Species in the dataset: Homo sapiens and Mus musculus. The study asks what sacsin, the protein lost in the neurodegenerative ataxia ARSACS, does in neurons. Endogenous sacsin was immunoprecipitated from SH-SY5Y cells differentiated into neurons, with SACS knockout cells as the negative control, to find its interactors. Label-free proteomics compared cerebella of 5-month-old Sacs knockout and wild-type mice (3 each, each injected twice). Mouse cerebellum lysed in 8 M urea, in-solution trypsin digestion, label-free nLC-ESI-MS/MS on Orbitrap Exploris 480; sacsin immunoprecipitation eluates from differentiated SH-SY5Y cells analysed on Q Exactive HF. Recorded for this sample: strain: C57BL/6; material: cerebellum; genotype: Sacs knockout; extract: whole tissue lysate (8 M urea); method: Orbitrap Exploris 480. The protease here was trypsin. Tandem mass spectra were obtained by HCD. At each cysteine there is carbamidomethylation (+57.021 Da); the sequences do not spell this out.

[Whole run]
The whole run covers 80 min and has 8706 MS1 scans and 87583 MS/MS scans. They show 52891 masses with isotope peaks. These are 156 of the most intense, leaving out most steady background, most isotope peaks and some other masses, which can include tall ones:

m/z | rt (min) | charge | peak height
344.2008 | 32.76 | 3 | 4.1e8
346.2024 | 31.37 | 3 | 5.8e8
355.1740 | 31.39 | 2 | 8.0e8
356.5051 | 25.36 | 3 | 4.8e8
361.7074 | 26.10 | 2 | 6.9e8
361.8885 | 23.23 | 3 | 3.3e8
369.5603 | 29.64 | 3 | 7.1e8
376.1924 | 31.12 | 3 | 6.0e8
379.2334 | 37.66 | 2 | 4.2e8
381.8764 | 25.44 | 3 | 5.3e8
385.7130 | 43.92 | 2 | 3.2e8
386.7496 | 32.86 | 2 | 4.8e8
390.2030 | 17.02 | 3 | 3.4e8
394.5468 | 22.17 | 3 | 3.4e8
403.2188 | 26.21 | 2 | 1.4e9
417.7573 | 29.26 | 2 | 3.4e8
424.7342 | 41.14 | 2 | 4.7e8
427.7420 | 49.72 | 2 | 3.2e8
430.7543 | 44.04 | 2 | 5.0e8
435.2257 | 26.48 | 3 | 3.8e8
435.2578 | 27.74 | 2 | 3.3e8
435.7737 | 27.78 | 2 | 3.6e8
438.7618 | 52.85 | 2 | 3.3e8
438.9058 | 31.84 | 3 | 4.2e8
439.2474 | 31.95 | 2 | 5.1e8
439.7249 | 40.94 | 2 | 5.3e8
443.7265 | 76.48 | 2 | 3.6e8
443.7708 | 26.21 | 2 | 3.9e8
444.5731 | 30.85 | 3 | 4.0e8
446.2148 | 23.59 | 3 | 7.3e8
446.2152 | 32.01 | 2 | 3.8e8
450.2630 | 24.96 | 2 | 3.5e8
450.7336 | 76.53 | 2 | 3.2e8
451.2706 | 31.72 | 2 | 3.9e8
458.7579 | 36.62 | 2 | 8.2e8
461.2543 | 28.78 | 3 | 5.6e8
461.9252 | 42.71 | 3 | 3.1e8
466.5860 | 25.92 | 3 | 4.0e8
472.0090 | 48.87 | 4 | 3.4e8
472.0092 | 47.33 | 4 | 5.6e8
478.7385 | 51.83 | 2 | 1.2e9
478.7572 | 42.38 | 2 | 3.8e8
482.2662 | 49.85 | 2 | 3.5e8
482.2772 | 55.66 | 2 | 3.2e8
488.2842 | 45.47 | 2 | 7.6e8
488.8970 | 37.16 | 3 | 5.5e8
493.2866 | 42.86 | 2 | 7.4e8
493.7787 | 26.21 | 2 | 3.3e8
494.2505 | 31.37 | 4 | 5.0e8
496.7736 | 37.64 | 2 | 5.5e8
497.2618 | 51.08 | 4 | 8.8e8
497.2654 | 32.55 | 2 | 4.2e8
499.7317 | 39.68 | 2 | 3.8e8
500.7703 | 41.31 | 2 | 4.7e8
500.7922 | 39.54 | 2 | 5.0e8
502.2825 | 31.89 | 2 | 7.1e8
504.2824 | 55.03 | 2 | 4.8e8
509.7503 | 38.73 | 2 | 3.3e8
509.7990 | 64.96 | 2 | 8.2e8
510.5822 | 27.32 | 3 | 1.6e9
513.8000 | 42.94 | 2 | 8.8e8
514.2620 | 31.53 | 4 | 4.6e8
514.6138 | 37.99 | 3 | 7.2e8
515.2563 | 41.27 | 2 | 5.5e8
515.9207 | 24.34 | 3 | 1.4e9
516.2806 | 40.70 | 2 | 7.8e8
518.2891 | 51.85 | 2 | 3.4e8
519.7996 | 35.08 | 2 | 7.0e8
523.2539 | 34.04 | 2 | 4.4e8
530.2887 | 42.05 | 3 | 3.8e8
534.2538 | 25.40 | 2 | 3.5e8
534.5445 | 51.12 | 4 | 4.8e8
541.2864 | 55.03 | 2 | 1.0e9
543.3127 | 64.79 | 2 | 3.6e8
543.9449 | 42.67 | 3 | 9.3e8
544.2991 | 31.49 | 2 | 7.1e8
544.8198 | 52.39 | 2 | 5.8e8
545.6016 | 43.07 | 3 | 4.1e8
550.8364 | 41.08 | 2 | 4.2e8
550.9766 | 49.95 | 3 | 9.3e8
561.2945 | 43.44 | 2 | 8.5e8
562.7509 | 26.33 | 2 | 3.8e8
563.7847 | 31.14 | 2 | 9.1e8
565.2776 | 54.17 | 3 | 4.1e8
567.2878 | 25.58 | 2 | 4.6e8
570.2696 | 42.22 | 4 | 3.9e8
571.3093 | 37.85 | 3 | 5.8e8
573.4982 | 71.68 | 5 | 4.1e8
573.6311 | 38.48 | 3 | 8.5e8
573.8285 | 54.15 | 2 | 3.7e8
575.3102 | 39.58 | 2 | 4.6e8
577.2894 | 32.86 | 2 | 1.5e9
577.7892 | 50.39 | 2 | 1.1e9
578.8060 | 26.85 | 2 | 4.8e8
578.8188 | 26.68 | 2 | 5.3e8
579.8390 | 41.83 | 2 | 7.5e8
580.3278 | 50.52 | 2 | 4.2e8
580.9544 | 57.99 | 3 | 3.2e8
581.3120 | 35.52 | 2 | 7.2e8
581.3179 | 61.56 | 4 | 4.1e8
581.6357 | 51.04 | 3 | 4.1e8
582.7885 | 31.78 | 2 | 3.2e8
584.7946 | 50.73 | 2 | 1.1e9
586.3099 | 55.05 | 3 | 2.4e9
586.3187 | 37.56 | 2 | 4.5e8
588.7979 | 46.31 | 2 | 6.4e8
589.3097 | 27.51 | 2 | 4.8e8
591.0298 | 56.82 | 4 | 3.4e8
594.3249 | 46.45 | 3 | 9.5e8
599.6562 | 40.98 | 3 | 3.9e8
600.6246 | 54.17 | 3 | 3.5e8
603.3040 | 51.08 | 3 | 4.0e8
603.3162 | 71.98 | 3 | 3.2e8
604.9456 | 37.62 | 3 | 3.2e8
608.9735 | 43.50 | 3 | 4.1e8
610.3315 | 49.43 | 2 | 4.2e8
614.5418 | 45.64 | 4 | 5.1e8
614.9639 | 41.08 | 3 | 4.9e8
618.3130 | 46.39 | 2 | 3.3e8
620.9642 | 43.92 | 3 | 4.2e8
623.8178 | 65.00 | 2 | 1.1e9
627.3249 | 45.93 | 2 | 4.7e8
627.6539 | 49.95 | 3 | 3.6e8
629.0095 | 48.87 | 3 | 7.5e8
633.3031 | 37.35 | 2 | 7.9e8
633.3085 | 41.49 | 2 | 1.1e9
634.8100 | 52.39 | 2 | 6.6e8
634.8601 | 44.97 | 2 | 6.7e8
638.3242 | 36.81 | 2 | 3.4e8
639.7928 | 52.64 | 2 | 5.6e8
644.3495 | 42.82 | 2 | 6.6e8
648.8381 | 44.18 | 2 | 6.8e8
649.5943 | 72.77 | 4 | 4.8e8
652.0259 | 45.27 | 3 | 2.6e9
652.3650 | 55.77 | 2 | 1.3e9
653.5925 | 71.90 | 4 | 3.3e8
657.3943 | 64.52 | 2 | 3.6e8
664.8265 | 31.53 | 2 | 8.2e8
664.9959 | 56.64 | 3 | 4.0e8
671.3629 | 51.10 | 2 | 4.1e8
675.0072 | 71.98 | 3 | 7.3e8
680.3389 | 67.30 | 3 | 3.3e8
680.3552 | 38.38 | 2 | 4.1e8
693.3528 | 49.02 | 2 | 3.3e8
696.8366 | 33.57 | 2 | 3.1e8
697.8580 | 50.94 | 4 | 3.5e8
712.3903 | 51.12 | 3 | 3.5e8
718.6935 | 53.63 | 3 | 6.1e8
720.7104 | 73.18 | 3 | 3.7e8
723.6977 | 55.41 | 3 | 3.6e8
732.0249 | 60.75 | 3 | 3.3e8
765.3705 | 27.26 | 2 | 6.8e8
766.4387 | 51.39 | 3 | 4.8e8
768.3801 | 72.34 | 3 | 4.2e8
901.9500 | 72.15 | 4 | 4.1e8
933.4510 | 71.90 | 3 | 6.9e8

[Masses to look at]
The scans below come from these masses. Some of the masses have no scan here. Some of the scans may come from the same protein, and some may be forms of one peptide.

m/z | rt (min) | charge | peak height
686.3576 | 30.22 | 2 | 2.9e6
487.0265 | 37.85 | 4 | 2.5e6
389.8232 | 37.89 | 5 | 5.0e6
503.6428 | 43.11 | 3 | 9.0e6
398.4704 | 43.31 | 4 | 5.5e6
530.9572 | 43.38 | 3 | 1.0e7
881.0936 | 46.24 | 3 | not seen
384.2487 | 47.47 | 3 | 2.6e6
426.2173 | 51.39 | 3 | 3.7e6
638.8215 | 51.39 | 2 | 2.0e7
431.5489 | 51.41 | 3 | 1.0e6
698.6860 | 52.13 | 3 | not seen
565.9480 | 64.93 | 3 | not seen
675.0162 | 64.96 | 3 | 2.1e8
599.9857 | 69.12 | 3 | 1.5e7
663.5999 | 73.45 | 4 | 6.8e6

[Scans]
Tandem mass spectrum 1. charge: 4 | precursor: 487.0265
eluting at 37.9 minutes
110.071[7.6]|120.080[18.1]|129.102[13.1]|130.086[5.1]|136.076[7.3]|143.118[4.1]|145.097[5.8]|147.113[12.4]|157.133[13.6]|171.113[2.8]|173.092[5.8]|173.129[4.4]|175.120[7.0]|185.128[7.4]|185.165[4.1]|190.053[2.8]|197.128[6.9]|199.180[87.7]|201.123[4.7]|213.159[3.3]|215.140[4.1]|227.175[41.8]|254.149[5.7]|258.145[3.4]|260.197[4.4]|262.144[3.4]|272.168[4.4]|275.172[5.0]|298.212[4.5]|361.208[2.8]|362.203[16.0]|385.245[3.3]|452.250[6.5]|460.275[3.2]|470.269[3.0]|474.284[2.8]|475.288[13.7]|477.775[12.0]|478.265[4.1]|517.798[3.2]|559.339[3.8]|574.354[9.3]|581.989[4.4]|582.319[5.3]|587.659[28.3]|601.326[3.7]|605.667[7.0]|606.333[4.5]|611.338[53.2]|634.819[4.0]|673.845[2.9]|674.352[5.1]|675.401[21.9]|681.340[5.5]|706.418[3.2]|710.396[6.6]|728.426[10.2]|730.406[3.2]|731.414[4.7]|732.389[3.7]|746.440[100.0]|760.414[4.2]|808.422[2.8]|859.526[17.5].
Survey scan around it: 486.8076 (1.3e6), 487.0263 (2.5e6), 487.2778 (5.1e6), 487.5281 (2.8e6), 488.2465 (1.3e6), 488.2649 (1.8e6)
Rank 1: IAWRLEAASLAHRPTPR
Estimated confidence: strong
From: Isoform 3 of Elongation factor 1-delta (Eef1d, P57776-3) (or a close relative)
Labelled peaks: 110.071: imm H, 157.133: a2, 175.120: y1, 185.128: b2, 272.168: y2, 470.269: y4, 474.284: y8(2+), 517.798: y9(2+), 587.659: y15(3+), 611.338: y16(3+)
Looks chimeric with: LLATVLSQK, 2+, precursor 486.81. Ions: 147.113: y1, 227.175: b2, 275.172: y2, 298.212: b3, 362.203: y3, 475.288: y4, 574.354: y5, 675.401: y6, 746.440: y7, 859.526: y8

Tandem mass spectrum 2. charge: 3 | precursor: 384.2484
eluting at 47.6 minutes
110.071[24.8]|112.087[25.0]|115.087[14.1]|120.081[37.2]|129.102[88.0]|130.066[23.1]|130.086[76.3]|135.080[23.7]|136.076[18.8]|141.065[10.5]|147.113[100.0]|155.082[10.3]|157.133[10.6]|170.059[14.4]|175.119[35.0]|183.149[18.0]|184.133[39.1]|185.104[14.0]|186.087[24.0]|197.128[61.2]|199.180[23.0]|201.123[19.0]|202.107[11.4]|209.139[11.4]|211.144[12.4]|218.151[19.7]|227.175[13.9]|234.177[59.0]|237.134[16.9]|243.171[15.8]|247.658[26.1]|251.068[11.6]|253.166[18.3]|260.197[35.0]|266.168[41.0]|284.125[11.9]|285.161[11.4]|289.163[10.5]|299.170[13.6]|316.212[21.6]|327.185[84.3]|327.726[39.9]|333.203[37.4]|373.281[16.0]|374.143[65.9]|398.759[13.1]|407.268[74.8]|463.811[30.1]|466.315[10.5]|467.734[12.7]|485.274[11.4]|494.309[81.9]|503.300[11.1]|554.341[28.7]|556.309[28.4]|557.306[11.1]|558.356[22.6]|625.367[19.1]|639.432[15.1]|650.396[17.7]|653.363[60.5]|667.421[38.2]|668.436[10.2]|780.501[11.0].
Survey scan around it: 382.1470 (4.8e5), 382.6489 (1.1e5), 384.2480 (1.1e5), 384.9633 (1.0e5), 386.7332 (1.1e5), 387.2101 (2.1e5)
Rank 1: (-18.01)-ELLRVGQLLK
Estimated confidence: moderate
From: ATP synthase peripheral stalk subunit OSCP, mitochondrial (Atp5po, Q9DB20), if the peptide is right
Labelled peaks: 112.087: imm R-17, 129.102: y1-18, 130.086: y1-17, 147.113: y1, 197.128: a2, 243.171: y2-17, 247.658: b4(2+), 260.197: y2, 299.170: internal-GQL, 373.281: y3, 398.759: y7-17(2+), 407.268: y7(2+), 463.811: y8(2+), 466.315: a4, 494.309: b4, 558.356: y5, 650.396: b6

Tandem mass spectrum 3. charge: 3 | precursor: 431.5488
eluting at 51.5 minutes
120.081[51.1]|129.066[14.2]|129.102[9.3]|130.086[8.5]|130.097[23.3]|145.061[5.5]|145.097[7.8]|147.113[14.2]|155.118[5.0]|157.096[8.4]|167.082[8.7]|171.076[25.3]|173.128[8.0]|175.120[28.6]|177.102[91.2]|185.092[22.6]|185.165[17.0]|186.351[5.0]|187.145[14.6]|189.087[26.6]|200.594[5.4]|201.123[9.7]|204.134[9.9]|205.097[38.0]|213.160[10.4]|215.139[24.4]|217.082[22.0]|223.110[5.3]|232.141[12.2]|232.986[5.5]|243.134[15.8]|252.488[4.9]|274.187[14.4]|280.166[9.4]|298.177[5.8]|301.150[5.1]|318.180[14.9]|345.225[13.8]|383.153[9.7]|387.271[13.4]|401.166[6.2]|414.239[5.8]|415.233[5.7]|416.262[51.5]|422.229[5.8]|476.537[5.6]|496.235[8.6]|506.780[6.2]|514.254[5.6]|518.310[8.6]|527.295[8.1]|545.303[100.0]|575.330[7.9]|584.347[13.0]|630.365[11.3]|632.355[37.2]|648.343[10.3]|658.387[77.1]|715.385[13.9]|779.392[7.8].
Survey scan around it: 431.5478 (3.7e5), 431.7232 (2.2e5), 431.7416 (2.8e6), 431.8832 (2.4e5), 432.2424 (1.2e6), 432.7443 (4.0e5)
Rank 1: TDPSIM(+15.99)GGMIVR
Estimated confidence: very strong
From: ATP synthase peripheral stalk subunit OSCP, mitochondrial (Atp5po, Q9DB20)
Labelled peaks: 175.120: y1, 189.087: a2, 217.082: b2, 274.187: y2, 383.153: b4-18, 387.271: y3, 401.166: b4, 496.235: b5-18, 514.254: b5, 518.310: y4, 575.330: y5, 632.355: y6, 779.392: y7

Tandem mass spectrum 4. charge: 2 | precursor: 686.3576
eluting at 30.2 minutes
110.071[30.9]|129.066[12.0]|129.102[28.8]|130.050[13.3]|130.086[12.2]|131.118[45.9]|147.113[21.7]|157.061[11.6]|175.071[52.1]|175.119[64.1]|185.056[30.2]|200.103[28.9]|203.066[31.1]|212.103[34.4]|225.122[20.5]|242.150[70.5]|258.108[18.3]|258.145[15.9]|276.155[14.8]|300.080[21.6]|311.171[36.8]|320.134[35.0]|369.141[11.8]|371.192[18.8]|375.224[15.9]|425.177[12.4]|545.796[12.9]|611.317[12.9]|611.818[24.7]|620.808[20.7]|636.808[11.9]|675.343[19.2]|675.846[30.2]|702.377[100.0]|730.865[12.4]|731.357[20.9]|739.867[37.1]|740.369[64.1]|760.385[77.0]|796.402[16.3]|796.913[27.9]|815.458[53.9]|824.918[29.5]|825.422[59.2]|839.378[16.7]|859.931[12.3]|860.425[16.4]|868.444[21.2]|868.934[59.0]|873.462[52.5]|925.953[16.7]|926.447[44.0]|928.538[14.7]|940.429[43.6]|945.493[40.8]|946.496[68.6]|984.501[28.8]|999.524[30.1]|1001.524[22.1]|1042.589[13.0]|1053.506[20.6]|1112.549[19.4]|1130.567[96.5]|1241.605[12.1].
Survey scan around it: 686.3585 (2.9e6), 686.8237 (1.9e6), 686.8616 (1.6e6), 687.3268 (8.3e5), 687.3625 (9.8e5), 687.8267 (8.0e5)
Rank 1: LQEQLGNDVVEK
Estimated confidence: very strong
From: Phosphomannomutase 2 (Pmm2, Q9Z2M7)
Labelled peaks: 129.102: y1-18, 130.086: y1-17, 147.113: y1, 225.122: b2-17, 242.150: b2, 258.145: y2-18, 276.155: y2, 371.192: b3, 375.224: y3, 620.808: y11-18(2+), 760.385: y7, 873.462: y8, 984.501: y9-17, 1001.524: y9, 1112.549: y10-18, 1130.567: y10, 1241.605: y11-17
Looks chimeric with: GAAQNIIPASTGAAK, 2+, precursor 685.37. Ions: 129.066: b2, 200.103: b3, 702.377: y8, 815.458: y9, 1042.589: y11

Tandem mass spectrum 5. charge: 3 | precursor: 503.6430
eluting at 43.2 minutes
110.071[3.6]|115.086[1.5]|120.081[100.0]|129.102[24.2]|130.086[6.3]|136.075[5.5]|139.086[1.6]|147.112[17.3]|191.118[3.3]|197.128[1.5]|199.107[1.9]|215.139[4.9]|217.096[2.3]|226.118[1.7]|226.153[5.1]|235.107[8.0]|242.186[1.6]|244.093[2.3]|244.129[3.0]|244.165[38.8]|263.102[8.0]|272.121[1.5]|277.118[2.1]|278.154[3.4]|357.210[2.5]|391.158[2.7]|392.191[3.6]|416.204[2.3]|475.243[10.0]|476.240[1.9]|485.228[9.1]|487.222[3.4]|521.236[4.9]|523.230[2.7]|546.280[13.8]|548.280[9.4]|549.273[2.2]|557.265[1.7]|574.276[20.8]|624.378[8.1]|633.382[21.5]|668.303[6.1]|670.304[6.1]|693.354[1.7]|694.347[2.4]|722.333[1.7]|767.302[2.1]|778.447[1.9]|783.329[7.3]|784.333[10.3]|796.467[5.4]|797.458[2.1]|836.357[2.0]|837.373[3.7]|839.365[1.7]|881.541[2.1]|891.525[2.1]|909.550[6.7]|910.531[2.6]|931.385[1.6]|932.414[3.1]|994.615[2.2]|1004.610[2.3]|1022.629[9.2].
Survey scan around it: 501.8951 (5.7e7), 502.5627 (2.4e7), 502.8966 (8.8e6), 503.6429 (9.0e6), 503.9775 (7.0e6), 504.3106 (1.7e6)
Rank 1: ELLRVGQLLKDPK
Estimated confidence: strong
From: ATP synthase peripheral stalk subunit OSCP, mitochondrial (Atp5po, Q9DB20)
Labelled peaks: 129.102: y1-18, 130.086: y1-17, 147.112: y1, 215.139: a2, 226.153: y2-18, 244.165: y2, 357.210: internal-LKD, 624.378: b11-18(2+), 633.382: b11(2+), 796.467: b7, 909.550: b8, 1022.629: b9

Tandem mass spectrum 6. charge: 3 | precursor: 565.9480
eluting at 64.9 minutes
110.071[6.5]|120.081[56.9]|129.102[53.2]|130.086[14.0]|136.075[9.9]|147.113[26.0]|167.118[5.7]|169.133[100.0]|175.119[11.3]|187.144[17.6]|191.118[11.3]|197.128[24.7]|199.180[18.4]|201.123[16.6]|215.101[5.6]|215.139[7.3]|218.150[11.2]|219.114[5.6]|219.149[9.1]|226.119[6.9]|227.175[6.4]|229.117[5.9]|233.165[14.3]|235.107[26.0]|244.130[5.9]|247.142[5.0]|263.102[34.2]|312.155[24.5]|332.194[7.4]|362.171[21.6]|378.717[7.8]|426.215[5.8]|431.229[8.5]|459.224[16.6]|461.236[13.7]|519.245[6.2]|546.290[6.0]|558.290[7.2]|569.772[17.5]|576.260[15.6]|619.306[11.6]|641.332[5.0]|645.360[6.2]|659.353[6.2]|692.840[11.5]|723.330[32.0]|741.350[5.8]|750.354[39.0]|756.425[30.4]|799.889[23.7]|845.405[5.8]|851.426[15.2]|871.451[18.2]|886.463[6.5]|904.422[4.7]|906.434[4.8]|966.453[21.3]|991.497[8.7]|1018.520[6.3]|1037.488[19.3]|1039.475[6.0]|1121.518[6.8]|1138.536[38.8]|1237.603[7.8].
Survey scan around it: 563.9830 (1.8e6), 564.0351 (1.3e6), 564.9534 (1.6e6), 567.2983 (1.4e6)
Rank 1: PVDFVTADKFDENAK
Estimated confidence: very strong
From: Phosphoglycerate kinase 1 (Pgk1, P09411)
Labelled peaks: 120.081: imm F, 129.102: y1-18, 130.086: y1-17, 147.113: y1, 169.133: a2, 197.128: b2, 201.123: y2-17, 215.101: internal-VD, 218.150: y2, 219.149: internal-FV-28, 235.107: internal-DF-28, 244.130: internal-DK, 247.142: internal-FV, 263.102: internal-DF, 312.155: b3, 332.194: y3, 362.171: y6(2+), 426.215: y7(2+), 431.229: a4, 459.224: b4, 461.236: y4, 519.245: y9(2+), 558.290: b5, 569.772: y10(2+), 576.260: y5, 619.306: y11(2+), 641.332: b6-18, 692.840: y12(2+), 723.330: y6, 741.350: y13-18(2+), 750.354: y13(2+), 799.889: y14(2+), 845.405: b8, 851.426: y7, 966.453: y8, 1037.488: y9, 1121.518: y10-17, 1138.536: y10, 1237.603: y11

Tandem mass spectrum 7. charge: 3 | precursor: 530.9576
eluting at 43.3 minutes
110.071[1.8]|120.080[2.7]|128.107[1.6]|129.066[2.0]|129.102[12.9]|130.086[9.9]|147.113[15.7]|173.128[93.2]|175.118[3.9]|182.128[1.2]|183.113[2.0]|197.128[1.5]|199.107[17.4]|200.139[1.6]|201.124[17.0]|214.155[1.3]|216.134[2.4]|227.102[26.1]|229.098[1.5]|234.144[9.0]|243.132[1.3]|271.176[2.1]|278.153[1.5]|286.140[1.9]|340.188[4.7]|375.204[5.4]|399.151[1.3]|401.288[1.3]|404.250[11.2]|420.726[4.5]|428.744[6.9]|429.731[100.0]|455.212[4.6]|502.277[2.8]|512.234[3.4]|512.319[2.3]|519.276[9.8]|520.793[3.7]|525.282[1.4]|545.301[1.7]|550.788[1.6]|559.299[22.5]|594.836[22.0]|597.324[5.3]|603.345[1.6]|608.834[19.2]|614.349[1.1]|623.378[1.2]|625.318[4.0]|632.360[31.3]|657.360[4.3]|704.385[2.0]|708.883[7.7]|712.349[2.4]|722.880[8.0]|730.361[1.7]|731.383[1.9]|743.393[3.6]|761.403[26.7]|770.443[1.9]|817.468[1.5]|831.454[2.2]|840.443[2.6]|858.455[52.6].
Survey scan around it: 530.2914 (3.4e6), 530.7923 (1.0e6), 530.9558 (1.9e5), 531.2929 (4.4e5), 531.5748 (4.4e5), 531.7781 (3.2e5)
Rank 1: RVVMRVDFNVPMK
Estimated confidence: very strong
From: Phosphoglycerate kinase 1 (Pgk1, P09411)
Labelled peaks: 120.080: b2-17(2+), 129.102: y1-18, 130.086: y1-17, 147.113: y1, 278.153: y2, 375.204: y3, 428.744: b7(2+), 502.277: b8(2+), 525.282: p-17(3+), 550.788: b9-17(2+), 559.299: b9(2+), 608.834: b10(2+), 657.360: b11(2+), 708.883: y12-18(2+), 722.880: b12(2+)
Looks chimeric with: SLPEIDGLSK, 2+, precursor 529.79. Ions: 201.124: b2, 234.144: y2, 404.250: y4, 519.276: y5, 632.360: y6, 712.349: b7, 761.403: y7, 858.455: y8

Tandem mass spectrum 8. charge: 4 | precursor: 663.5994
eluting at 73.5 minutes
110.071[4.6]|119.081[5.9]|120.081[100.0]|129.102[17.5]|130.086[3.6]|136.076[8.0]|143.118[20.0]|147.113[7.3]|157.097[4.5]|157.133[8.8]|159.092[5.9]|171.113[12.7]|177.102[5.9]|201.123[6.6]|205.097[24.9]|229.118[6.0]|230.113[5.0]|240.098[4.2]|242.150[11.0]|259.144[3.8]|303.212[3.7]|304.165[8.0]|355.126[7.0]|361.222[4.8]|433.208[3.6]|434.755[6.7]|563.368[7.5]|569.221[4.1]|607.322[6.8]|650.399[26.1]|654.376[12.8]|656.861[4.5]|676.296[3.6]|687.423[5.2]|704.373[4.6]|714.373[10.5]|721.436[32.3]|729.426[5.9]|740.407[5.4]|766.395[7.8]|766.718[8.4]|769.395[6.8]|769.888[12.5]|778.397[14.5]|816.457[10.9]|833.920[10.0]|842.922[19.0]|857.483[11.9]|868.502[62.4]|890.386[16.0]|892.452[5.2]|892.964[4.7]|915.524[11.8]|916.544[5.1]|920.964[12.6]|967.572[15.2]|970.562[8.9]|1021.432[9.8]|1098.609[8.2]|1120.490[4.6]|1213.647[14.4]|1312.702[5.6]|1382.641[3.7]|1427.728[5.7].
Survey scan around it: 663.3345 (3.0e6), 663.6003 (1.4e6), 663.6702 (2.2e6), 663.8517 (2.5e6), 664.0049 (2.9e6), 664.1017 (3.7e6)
Rank 1: GLALWEAYREFESAIVEAARLEK
Estimated confidence: weak
Close rivals: GLAIWEAYREFESAIVEAARLEK, weak
The sequence fits with Ile and with Leu.
From: Spliceosome associated factor 3, U4/U6 recycling protein (Sart3, Q9JLI8)
Labelled peaks (first sequence): 120.081: imm F, 129.102: y1-18, 130.086: y1-17, 136.076: imm Y, 143.118: a2, 147.113: y1, 159.092: imm W, 171.113: b2, 242.150: b3, 687.423: y6, 704.373: y18(3+), 766.395: y19(3+), 816.457: y7, 915.524: y8
Looks chimeric with: FGVEQDVDMVFASFIRK, 3+, precursor 663.34. Ions: 205.097: b2, 303.212: y2, 304.165: b3, 433.208: b4, 563.368: y4, 650.399: y5, 676.296: b6, 721.436: y6, 868.502: y7, 890.386: b8, 967.572: y8, 1021.432: b9, 1098.609: y9, 1120.490: b10, 1213.647: y10, 1312.702: y11, 1427.728: y12

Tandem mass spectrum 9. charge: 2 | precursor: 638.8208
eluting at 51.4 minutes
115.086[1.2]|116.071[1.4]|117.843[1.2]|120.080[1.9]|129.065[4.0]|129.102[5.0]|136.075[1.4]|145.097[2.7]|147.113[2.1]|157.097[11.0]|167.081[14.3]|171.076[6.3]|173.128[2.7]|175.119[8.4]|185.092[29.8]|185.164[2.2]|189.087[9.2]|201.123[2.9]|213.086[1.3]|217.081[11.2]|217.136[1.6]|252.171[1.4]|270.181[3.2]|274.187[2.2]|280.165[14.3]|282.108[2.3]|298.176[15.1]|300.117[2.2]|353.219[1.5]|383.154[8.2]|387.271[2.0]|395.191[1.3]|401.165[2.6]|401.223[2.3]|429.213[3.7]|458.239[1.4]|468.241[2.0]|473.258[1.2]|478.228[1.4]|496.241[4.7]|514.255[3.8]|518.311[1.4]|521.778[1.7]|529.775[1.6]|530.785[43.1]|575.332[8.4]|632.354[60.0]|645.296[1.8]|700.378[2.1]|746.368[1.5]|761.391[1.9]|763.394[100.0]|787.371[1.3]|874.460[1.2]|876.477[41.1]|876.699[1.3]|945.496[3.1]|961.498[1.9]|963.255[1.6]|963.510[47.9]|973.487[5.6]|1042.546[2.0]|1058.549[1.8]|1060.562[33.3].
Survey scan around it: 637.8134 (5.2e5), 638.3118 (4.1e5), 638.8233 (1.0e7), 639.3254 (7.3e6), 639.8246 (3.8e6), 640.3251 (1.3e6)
Compared with scan 3, the neutral mass is about 16.00 Da lighter. Recurring here: that scan's b4, b5, y1, y2, y3, y4, y5 and y6. Moved by the same mass: scan 3's y7 to 763.394.
Rank 1: TDPSIMGGMIVR
Estimated confidence: very strong
From: ATP synthase peripheral stalk subunit OSCP, mitochondrial (Atp5po, Q9DB20)
Labelled peaks: 157.097: internal-PS-28, 167.081: internal-PS-18, 173.128: internal-SI-28, 175.119: y1, 185.092: internal-PS, 189.087: a2, 201.123: internal-SI, 213.086: internal-DP, 217.081: b2, 274.187: y2, 280.165: internal-PSI-18, 282.108: internal-DPS-18, 298.176: internal-PSI, 300.117: internal-DPS, 383.154: b4-18, 387.271: y3, 401.165: b4, 401.223: internal-GMIV, 429.213: internal-PSIM, 473.258: y9-18(2+), 496.241: b5-18, 514.255: b5, 518.311: y4, 521.778: y10-18(2+), 530.785: y10(2+), 575.332: y5, 632.354: y6, 645.296: b6, 746.368: y7-17, 763.394: y7, 876.477: y8, 945.496: y9-18, 963.510: y9, 1042.546: y10-18, 1060.562: y10

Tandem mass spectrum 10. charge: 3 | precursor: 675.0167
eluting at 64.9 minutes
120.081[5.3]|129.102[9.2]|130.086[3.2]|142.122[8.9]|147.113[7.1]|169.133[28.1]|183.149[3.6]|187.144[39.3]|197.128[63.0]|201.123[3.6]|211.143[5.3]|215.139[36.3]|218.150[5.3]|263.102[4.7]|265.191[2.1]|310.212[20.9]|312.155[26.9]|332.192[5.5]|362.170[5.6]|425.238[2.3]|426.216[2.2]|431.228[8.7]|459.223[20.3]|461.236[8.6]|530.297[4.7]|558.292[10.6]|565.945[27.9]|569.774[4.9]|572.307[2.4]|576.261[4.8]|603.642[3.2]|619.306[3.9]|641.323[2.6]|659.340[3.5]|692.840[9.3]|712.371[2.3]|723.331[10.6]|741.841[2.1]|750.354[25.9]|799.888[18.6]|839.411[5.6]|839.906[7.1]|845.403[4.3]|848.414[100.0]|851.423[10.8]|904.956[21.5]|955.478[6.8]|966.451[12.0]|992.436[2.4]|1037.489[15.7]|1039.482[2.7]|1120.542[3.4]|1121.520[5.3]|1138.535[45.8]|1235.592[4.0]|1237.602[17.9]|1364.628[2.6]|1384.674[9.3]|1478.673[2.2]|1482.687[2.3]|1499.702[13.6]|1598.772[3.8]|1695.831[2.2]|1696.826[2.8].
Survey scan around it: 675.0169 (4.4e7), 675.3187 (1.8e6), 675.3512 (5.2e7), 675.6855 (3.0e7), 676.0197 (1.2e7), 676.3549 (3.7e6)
Compared with scan 6, the neutral mass is about 327.21 Da heavier. Shared peaks include scan 6's y9, y10, y10(2+), y11, y11(2+), y12(2+), y13(2+) and y14(2+).
Rank 1: ITLPVDFVTADKFDENAK
Estimated confidence: very strong
From: Phosphoglycerate kinase 1 (Pgk1, P09411)
Labelled peaks: 120.081: imm F, 129.102: y1-18, 130.086: y1-17, 147.113: y1, 183.149: internal-LP-28, 187.144: a2, 197.128: b2-18, 201.123: y2-17, 211.143: internal-LP, 215.139: b2, 218.150: y2, 263.102: internal-DF, 310.212: b3-18, 312.155: internal-PVD, 332.192: y3, 362.170: y6(2+), 425.238: internal-LPVD, 426.216: y7(2+), 459.223: internal-PVDF, 461.236: y4, 558.292: internal-PVDFV, 565.945: y15(3+), 569.774: y10(2+), 576.261: y5, 603.642: y16(3+), 619.306: y11(2+), 659.340: internal-PVDFVT, 692.840: y12(2+), 723.331: y6, 741.841: y13-17(2+), 750.354: y13(2+), 799.888: y14(2+), 839.411: y15-18(2+), 839.906: y15-17(2+), 848.414: y15(2+), 851.423: y7, 904.956: y16(2+), 955.478: y17(2+), 966.451: y8, 1037.489: y9, 1121.520: y10-17, 1138.535: y10, 1237.602: y11, 1384.674: y12, 1499.702: y13, 1598.772: y14, 1695.831: y15, 1696.826: y15 M+1

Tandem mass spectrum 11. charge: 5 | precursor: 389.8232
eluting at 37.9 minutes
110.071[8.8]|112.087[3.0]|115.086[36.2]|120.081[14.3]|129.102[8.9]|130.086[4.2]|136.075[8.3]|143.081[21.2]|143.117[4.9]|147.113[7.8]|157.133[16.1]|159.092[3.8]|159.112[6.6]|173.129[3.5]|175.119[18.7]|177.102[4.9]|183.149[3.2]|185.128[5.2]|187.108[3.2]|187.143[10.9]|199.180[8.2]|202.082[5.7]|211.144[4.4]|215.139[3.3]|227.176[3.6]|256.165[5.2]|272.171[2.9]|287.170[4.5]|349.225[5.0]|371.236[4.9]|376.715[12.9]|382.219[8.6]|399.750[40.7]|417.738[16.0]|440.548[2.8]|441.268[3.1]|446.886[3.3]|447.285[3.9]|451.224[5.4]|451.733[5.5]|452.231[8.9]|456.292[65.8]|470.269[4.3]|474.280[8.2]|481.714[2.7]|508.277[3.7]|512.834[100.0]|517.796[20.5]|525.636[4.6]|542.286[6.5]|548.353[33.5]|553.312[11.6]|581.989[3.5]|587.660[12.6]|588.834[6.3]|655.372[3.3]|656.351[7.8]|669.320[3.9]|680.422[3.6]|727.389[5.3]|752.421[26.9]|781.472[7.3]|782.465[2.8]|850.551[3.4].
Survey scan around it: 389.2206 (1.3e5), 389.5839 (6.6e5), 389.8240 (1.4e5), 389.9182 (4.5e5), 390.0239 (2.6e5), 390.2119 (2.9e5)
Same neutral mass as scan 1, at another charge and at about the same time. Shared peaks include that scan's b2, y1, y2, y4, y8(2+), y9(2+) and y15(3+).
Rank 1: IAWRLEAASLAHRPTPR
Estimated confidence: very strong
From: Isoform 3 of Elongation factor 1-delta (Eef1d, P57776-3) (or a close relative)
Labelled peaks: 110.071: imm H, 112.087: imm R-17, 157.133: a2, 159.092: imm W, 175.119: y1, 185.128: b2, 272.171: y2, 382.219: y6(2+), 417.738: y7(2+), 470.269: y4, 474.280: y8(2+), 517.796: y9(2+), 525.636: y14(3+), 553.312: y10(2+), 587.660: y15(3+), 588.834: y11(2+)

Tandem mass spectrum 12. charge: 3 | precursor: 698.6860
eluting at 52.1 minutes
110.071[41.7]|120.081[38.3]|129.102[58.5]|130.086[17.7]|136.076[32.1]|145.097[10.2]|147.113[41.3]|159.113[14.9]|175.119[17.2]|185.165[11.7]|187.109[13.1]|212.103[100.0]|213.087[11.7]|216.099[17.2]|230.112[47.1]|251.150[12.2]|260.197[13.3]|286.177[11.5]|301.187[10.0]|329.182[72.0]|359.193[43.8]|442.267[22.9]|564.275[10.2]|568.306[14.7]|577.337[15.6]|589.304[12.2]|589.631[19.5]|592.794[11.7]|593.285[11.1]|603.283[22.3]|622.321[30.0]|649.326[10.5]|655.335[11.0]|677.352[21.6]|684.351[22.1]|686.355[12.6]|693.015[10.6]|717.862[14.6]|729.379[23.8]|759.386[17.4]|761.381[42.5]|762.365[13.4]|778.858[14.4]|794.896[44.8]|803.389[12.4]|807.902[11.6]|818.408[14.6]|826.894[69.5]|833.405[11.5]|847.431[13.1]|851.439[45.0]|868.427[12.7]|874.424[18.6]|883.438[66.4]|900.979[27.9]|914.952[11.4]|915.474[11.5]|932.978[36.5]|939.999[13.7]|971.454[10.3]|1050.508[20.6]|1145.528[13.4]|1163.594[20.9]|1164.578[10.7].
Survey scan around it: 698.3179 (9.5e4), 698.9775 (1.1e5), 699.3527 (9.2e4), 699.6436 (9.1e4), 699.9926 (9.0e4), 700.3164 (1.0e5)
Rank 1: (+43.01)-SVVLMSHLGRPDGVPM(+15.99)PDK
Estimated confidence: moderate
Close rivals: (+43.01)-SVVLMSHLGRPDGVP(+15.99)MPDK, very weak
These differ only in where the modification sits.
From: Phosphoglycerate kinase 1 (Pgk1, P09411)
Labelled peaks (first sequence): 110.071: imm H, 129.102: y1-18, 130.086: y1-17, 147.113: y1, 212.103: b2-18, 213.087: internal-PD, 230.112: b2, 251.150: internal-HL, 301.187: a3, 329.182: b3, 359.193: y3, 442.267: b4, 564.275: y10(2+), 592.794: y11(2+), 603.283: y5, 622.321: y17(3+), 649.326: y12(2+), 677.352: p-64(3+), 684.351: y6-18, 693.015: p-17(3+), 717.862: y13(2+), 729.379: y14-64(2+), 759.386: y7, 761.381: y14(2+), 794.896: y15-64(2+), 826.894: y15(2+), 851.439: y16-64(2+), 868.427: b16(2+), 874.424: y16-18(2+), 883.438: y16(2+), 900.979: y17-64(2+), 932.978: y17(2+), 971.454: y9

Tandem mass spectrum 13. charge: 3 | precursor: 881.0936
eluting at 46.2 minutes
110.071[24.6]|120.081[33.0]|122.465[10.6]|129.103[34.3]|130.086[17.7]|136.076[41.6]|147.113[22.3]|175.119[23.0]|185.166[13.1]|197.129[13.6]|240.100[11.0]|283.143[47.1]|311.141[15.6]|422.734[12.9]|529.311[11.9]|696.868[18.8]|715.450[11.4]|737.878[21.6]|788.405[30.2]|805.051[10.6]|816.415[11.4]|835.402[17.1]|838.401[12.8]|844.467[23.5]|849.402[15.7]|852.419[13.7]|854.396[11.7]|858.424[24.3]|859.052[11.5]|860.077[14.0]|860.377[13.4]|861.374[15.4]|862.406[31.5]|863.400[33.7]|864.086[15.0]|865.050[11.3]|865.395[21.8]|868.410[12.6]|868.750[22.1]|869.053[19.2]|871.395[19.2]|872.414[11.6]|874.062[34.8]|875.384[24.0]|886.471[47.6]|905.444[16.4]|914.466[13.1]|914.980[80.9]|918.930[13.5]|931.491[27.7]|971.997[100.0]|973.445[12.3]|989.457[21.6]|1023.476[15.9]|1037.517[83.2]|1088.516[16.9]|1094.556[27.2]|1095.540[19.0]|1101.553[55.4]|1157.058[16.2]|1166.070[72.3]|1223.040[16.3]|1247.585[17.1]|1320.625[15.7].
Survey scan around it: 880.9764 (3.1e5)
Rank 1: FYEQMNGPVTSGSRQEN(+0.98)GASVILR
Estimated confidence: moderate
Close rivals: FYEQMNGPVTSGSRQ(+0.98)ENGASVILR, very weak
These differ only in where the modification sits.
From: Isoform 3 of Elongation factor 1-delta (Eef1d, P57776-3) (or a close relative)
Labelled peaks (first sequence): 120.081: imm F, 136.076: imm Y, 175.119: y1, 197.129: internal-PV, 283.143: a2, 311.141: b2, 715.450: y7, 737.878: y14(2+), 788.405: y15(2+), 886.471: y17(2+), 914.980: y18(2+), 971.997: y19(2+), 1037.517: y20(2+), 1101.553: y21(2+), 1157.058: y22-18(2+), 1166.070: y22(2+), 1247.585: y23(2+)

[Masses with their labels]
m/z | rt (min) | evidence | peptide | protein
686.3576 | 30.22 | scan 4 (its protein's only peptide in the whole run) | LQEQLGNDVVEK | Pmm2 (rests on one peptide)
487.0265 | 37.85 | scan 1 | IAWRLEAASLAHRPTPR | Eef1d (or a close relative)
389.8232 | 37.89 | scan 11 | IAWRLEAASLAHRPTPR | Eef1d (or a close relative)
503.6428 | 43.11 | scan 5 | ELLRVGQLLKDPK | Atp5po
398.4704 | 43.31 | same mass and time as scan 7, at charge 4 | RVVMRVDFNVPMK | Pgk1
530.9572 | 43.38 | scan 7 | RVVMRVDFNVPMK | Pgk1
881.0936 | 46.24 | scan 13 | FYEQMNGPVTSGSRQEN(+0.98)GASVILR (site uncertain) | Eef1d (or a close relative)
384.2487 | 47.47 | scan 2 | (-18.01)-ELLRVGQLLK (uncertain) | Atp5po, if the peptide is right
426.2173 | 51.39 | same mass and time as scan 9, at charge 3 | TDPSIMGGMIVR | Atp5po
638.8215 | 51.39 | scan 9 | TDPSIMGGMIVR | Atp5po
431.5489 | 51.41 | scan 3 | TDPSIM(+15.99)GGMIVR | Atp5po
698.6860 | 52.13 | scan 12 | (+43.01)-SVVLMSHLGRPDGVPM(+15.99)PDK (site uncertain) | Pgk1
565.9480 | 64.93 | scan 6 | PVDFVTADKFDENAK | Pgk1
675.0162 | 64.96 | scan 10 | ITLPVDFVTADKFDENAK | Pgk1
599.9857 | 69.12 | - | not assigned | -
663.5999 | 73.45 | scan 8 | GLALWEAYREFESAIVEAARLEK (I or L uncertain) | Sart3

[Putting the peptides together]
- Scans 1, 11 and 13: 2 peptides of Isoform 3 of Elongation factor 1-delta (Eef1d, P57776-3). These scans cover residues 350-366 and 404-427 of its 660 residues. Each could also come from a close relative.
- Scans 3, 5 and 9: 2 peptides of ATP synthase peripheral stalk subunit OSCP, mitochondrial (Atp5po, Q9DB20). These scans cover residues 61-73 and 177-188 of its 213 residues. Scan 2 may belong here too.
- Scans 6, 7, 10 and 12: 4 peptides of Phosphoglycerate kinase 1 (Pgk1, P09411). These scans cover residues 18-30, 57-75 and 280-297 of its 417 residues.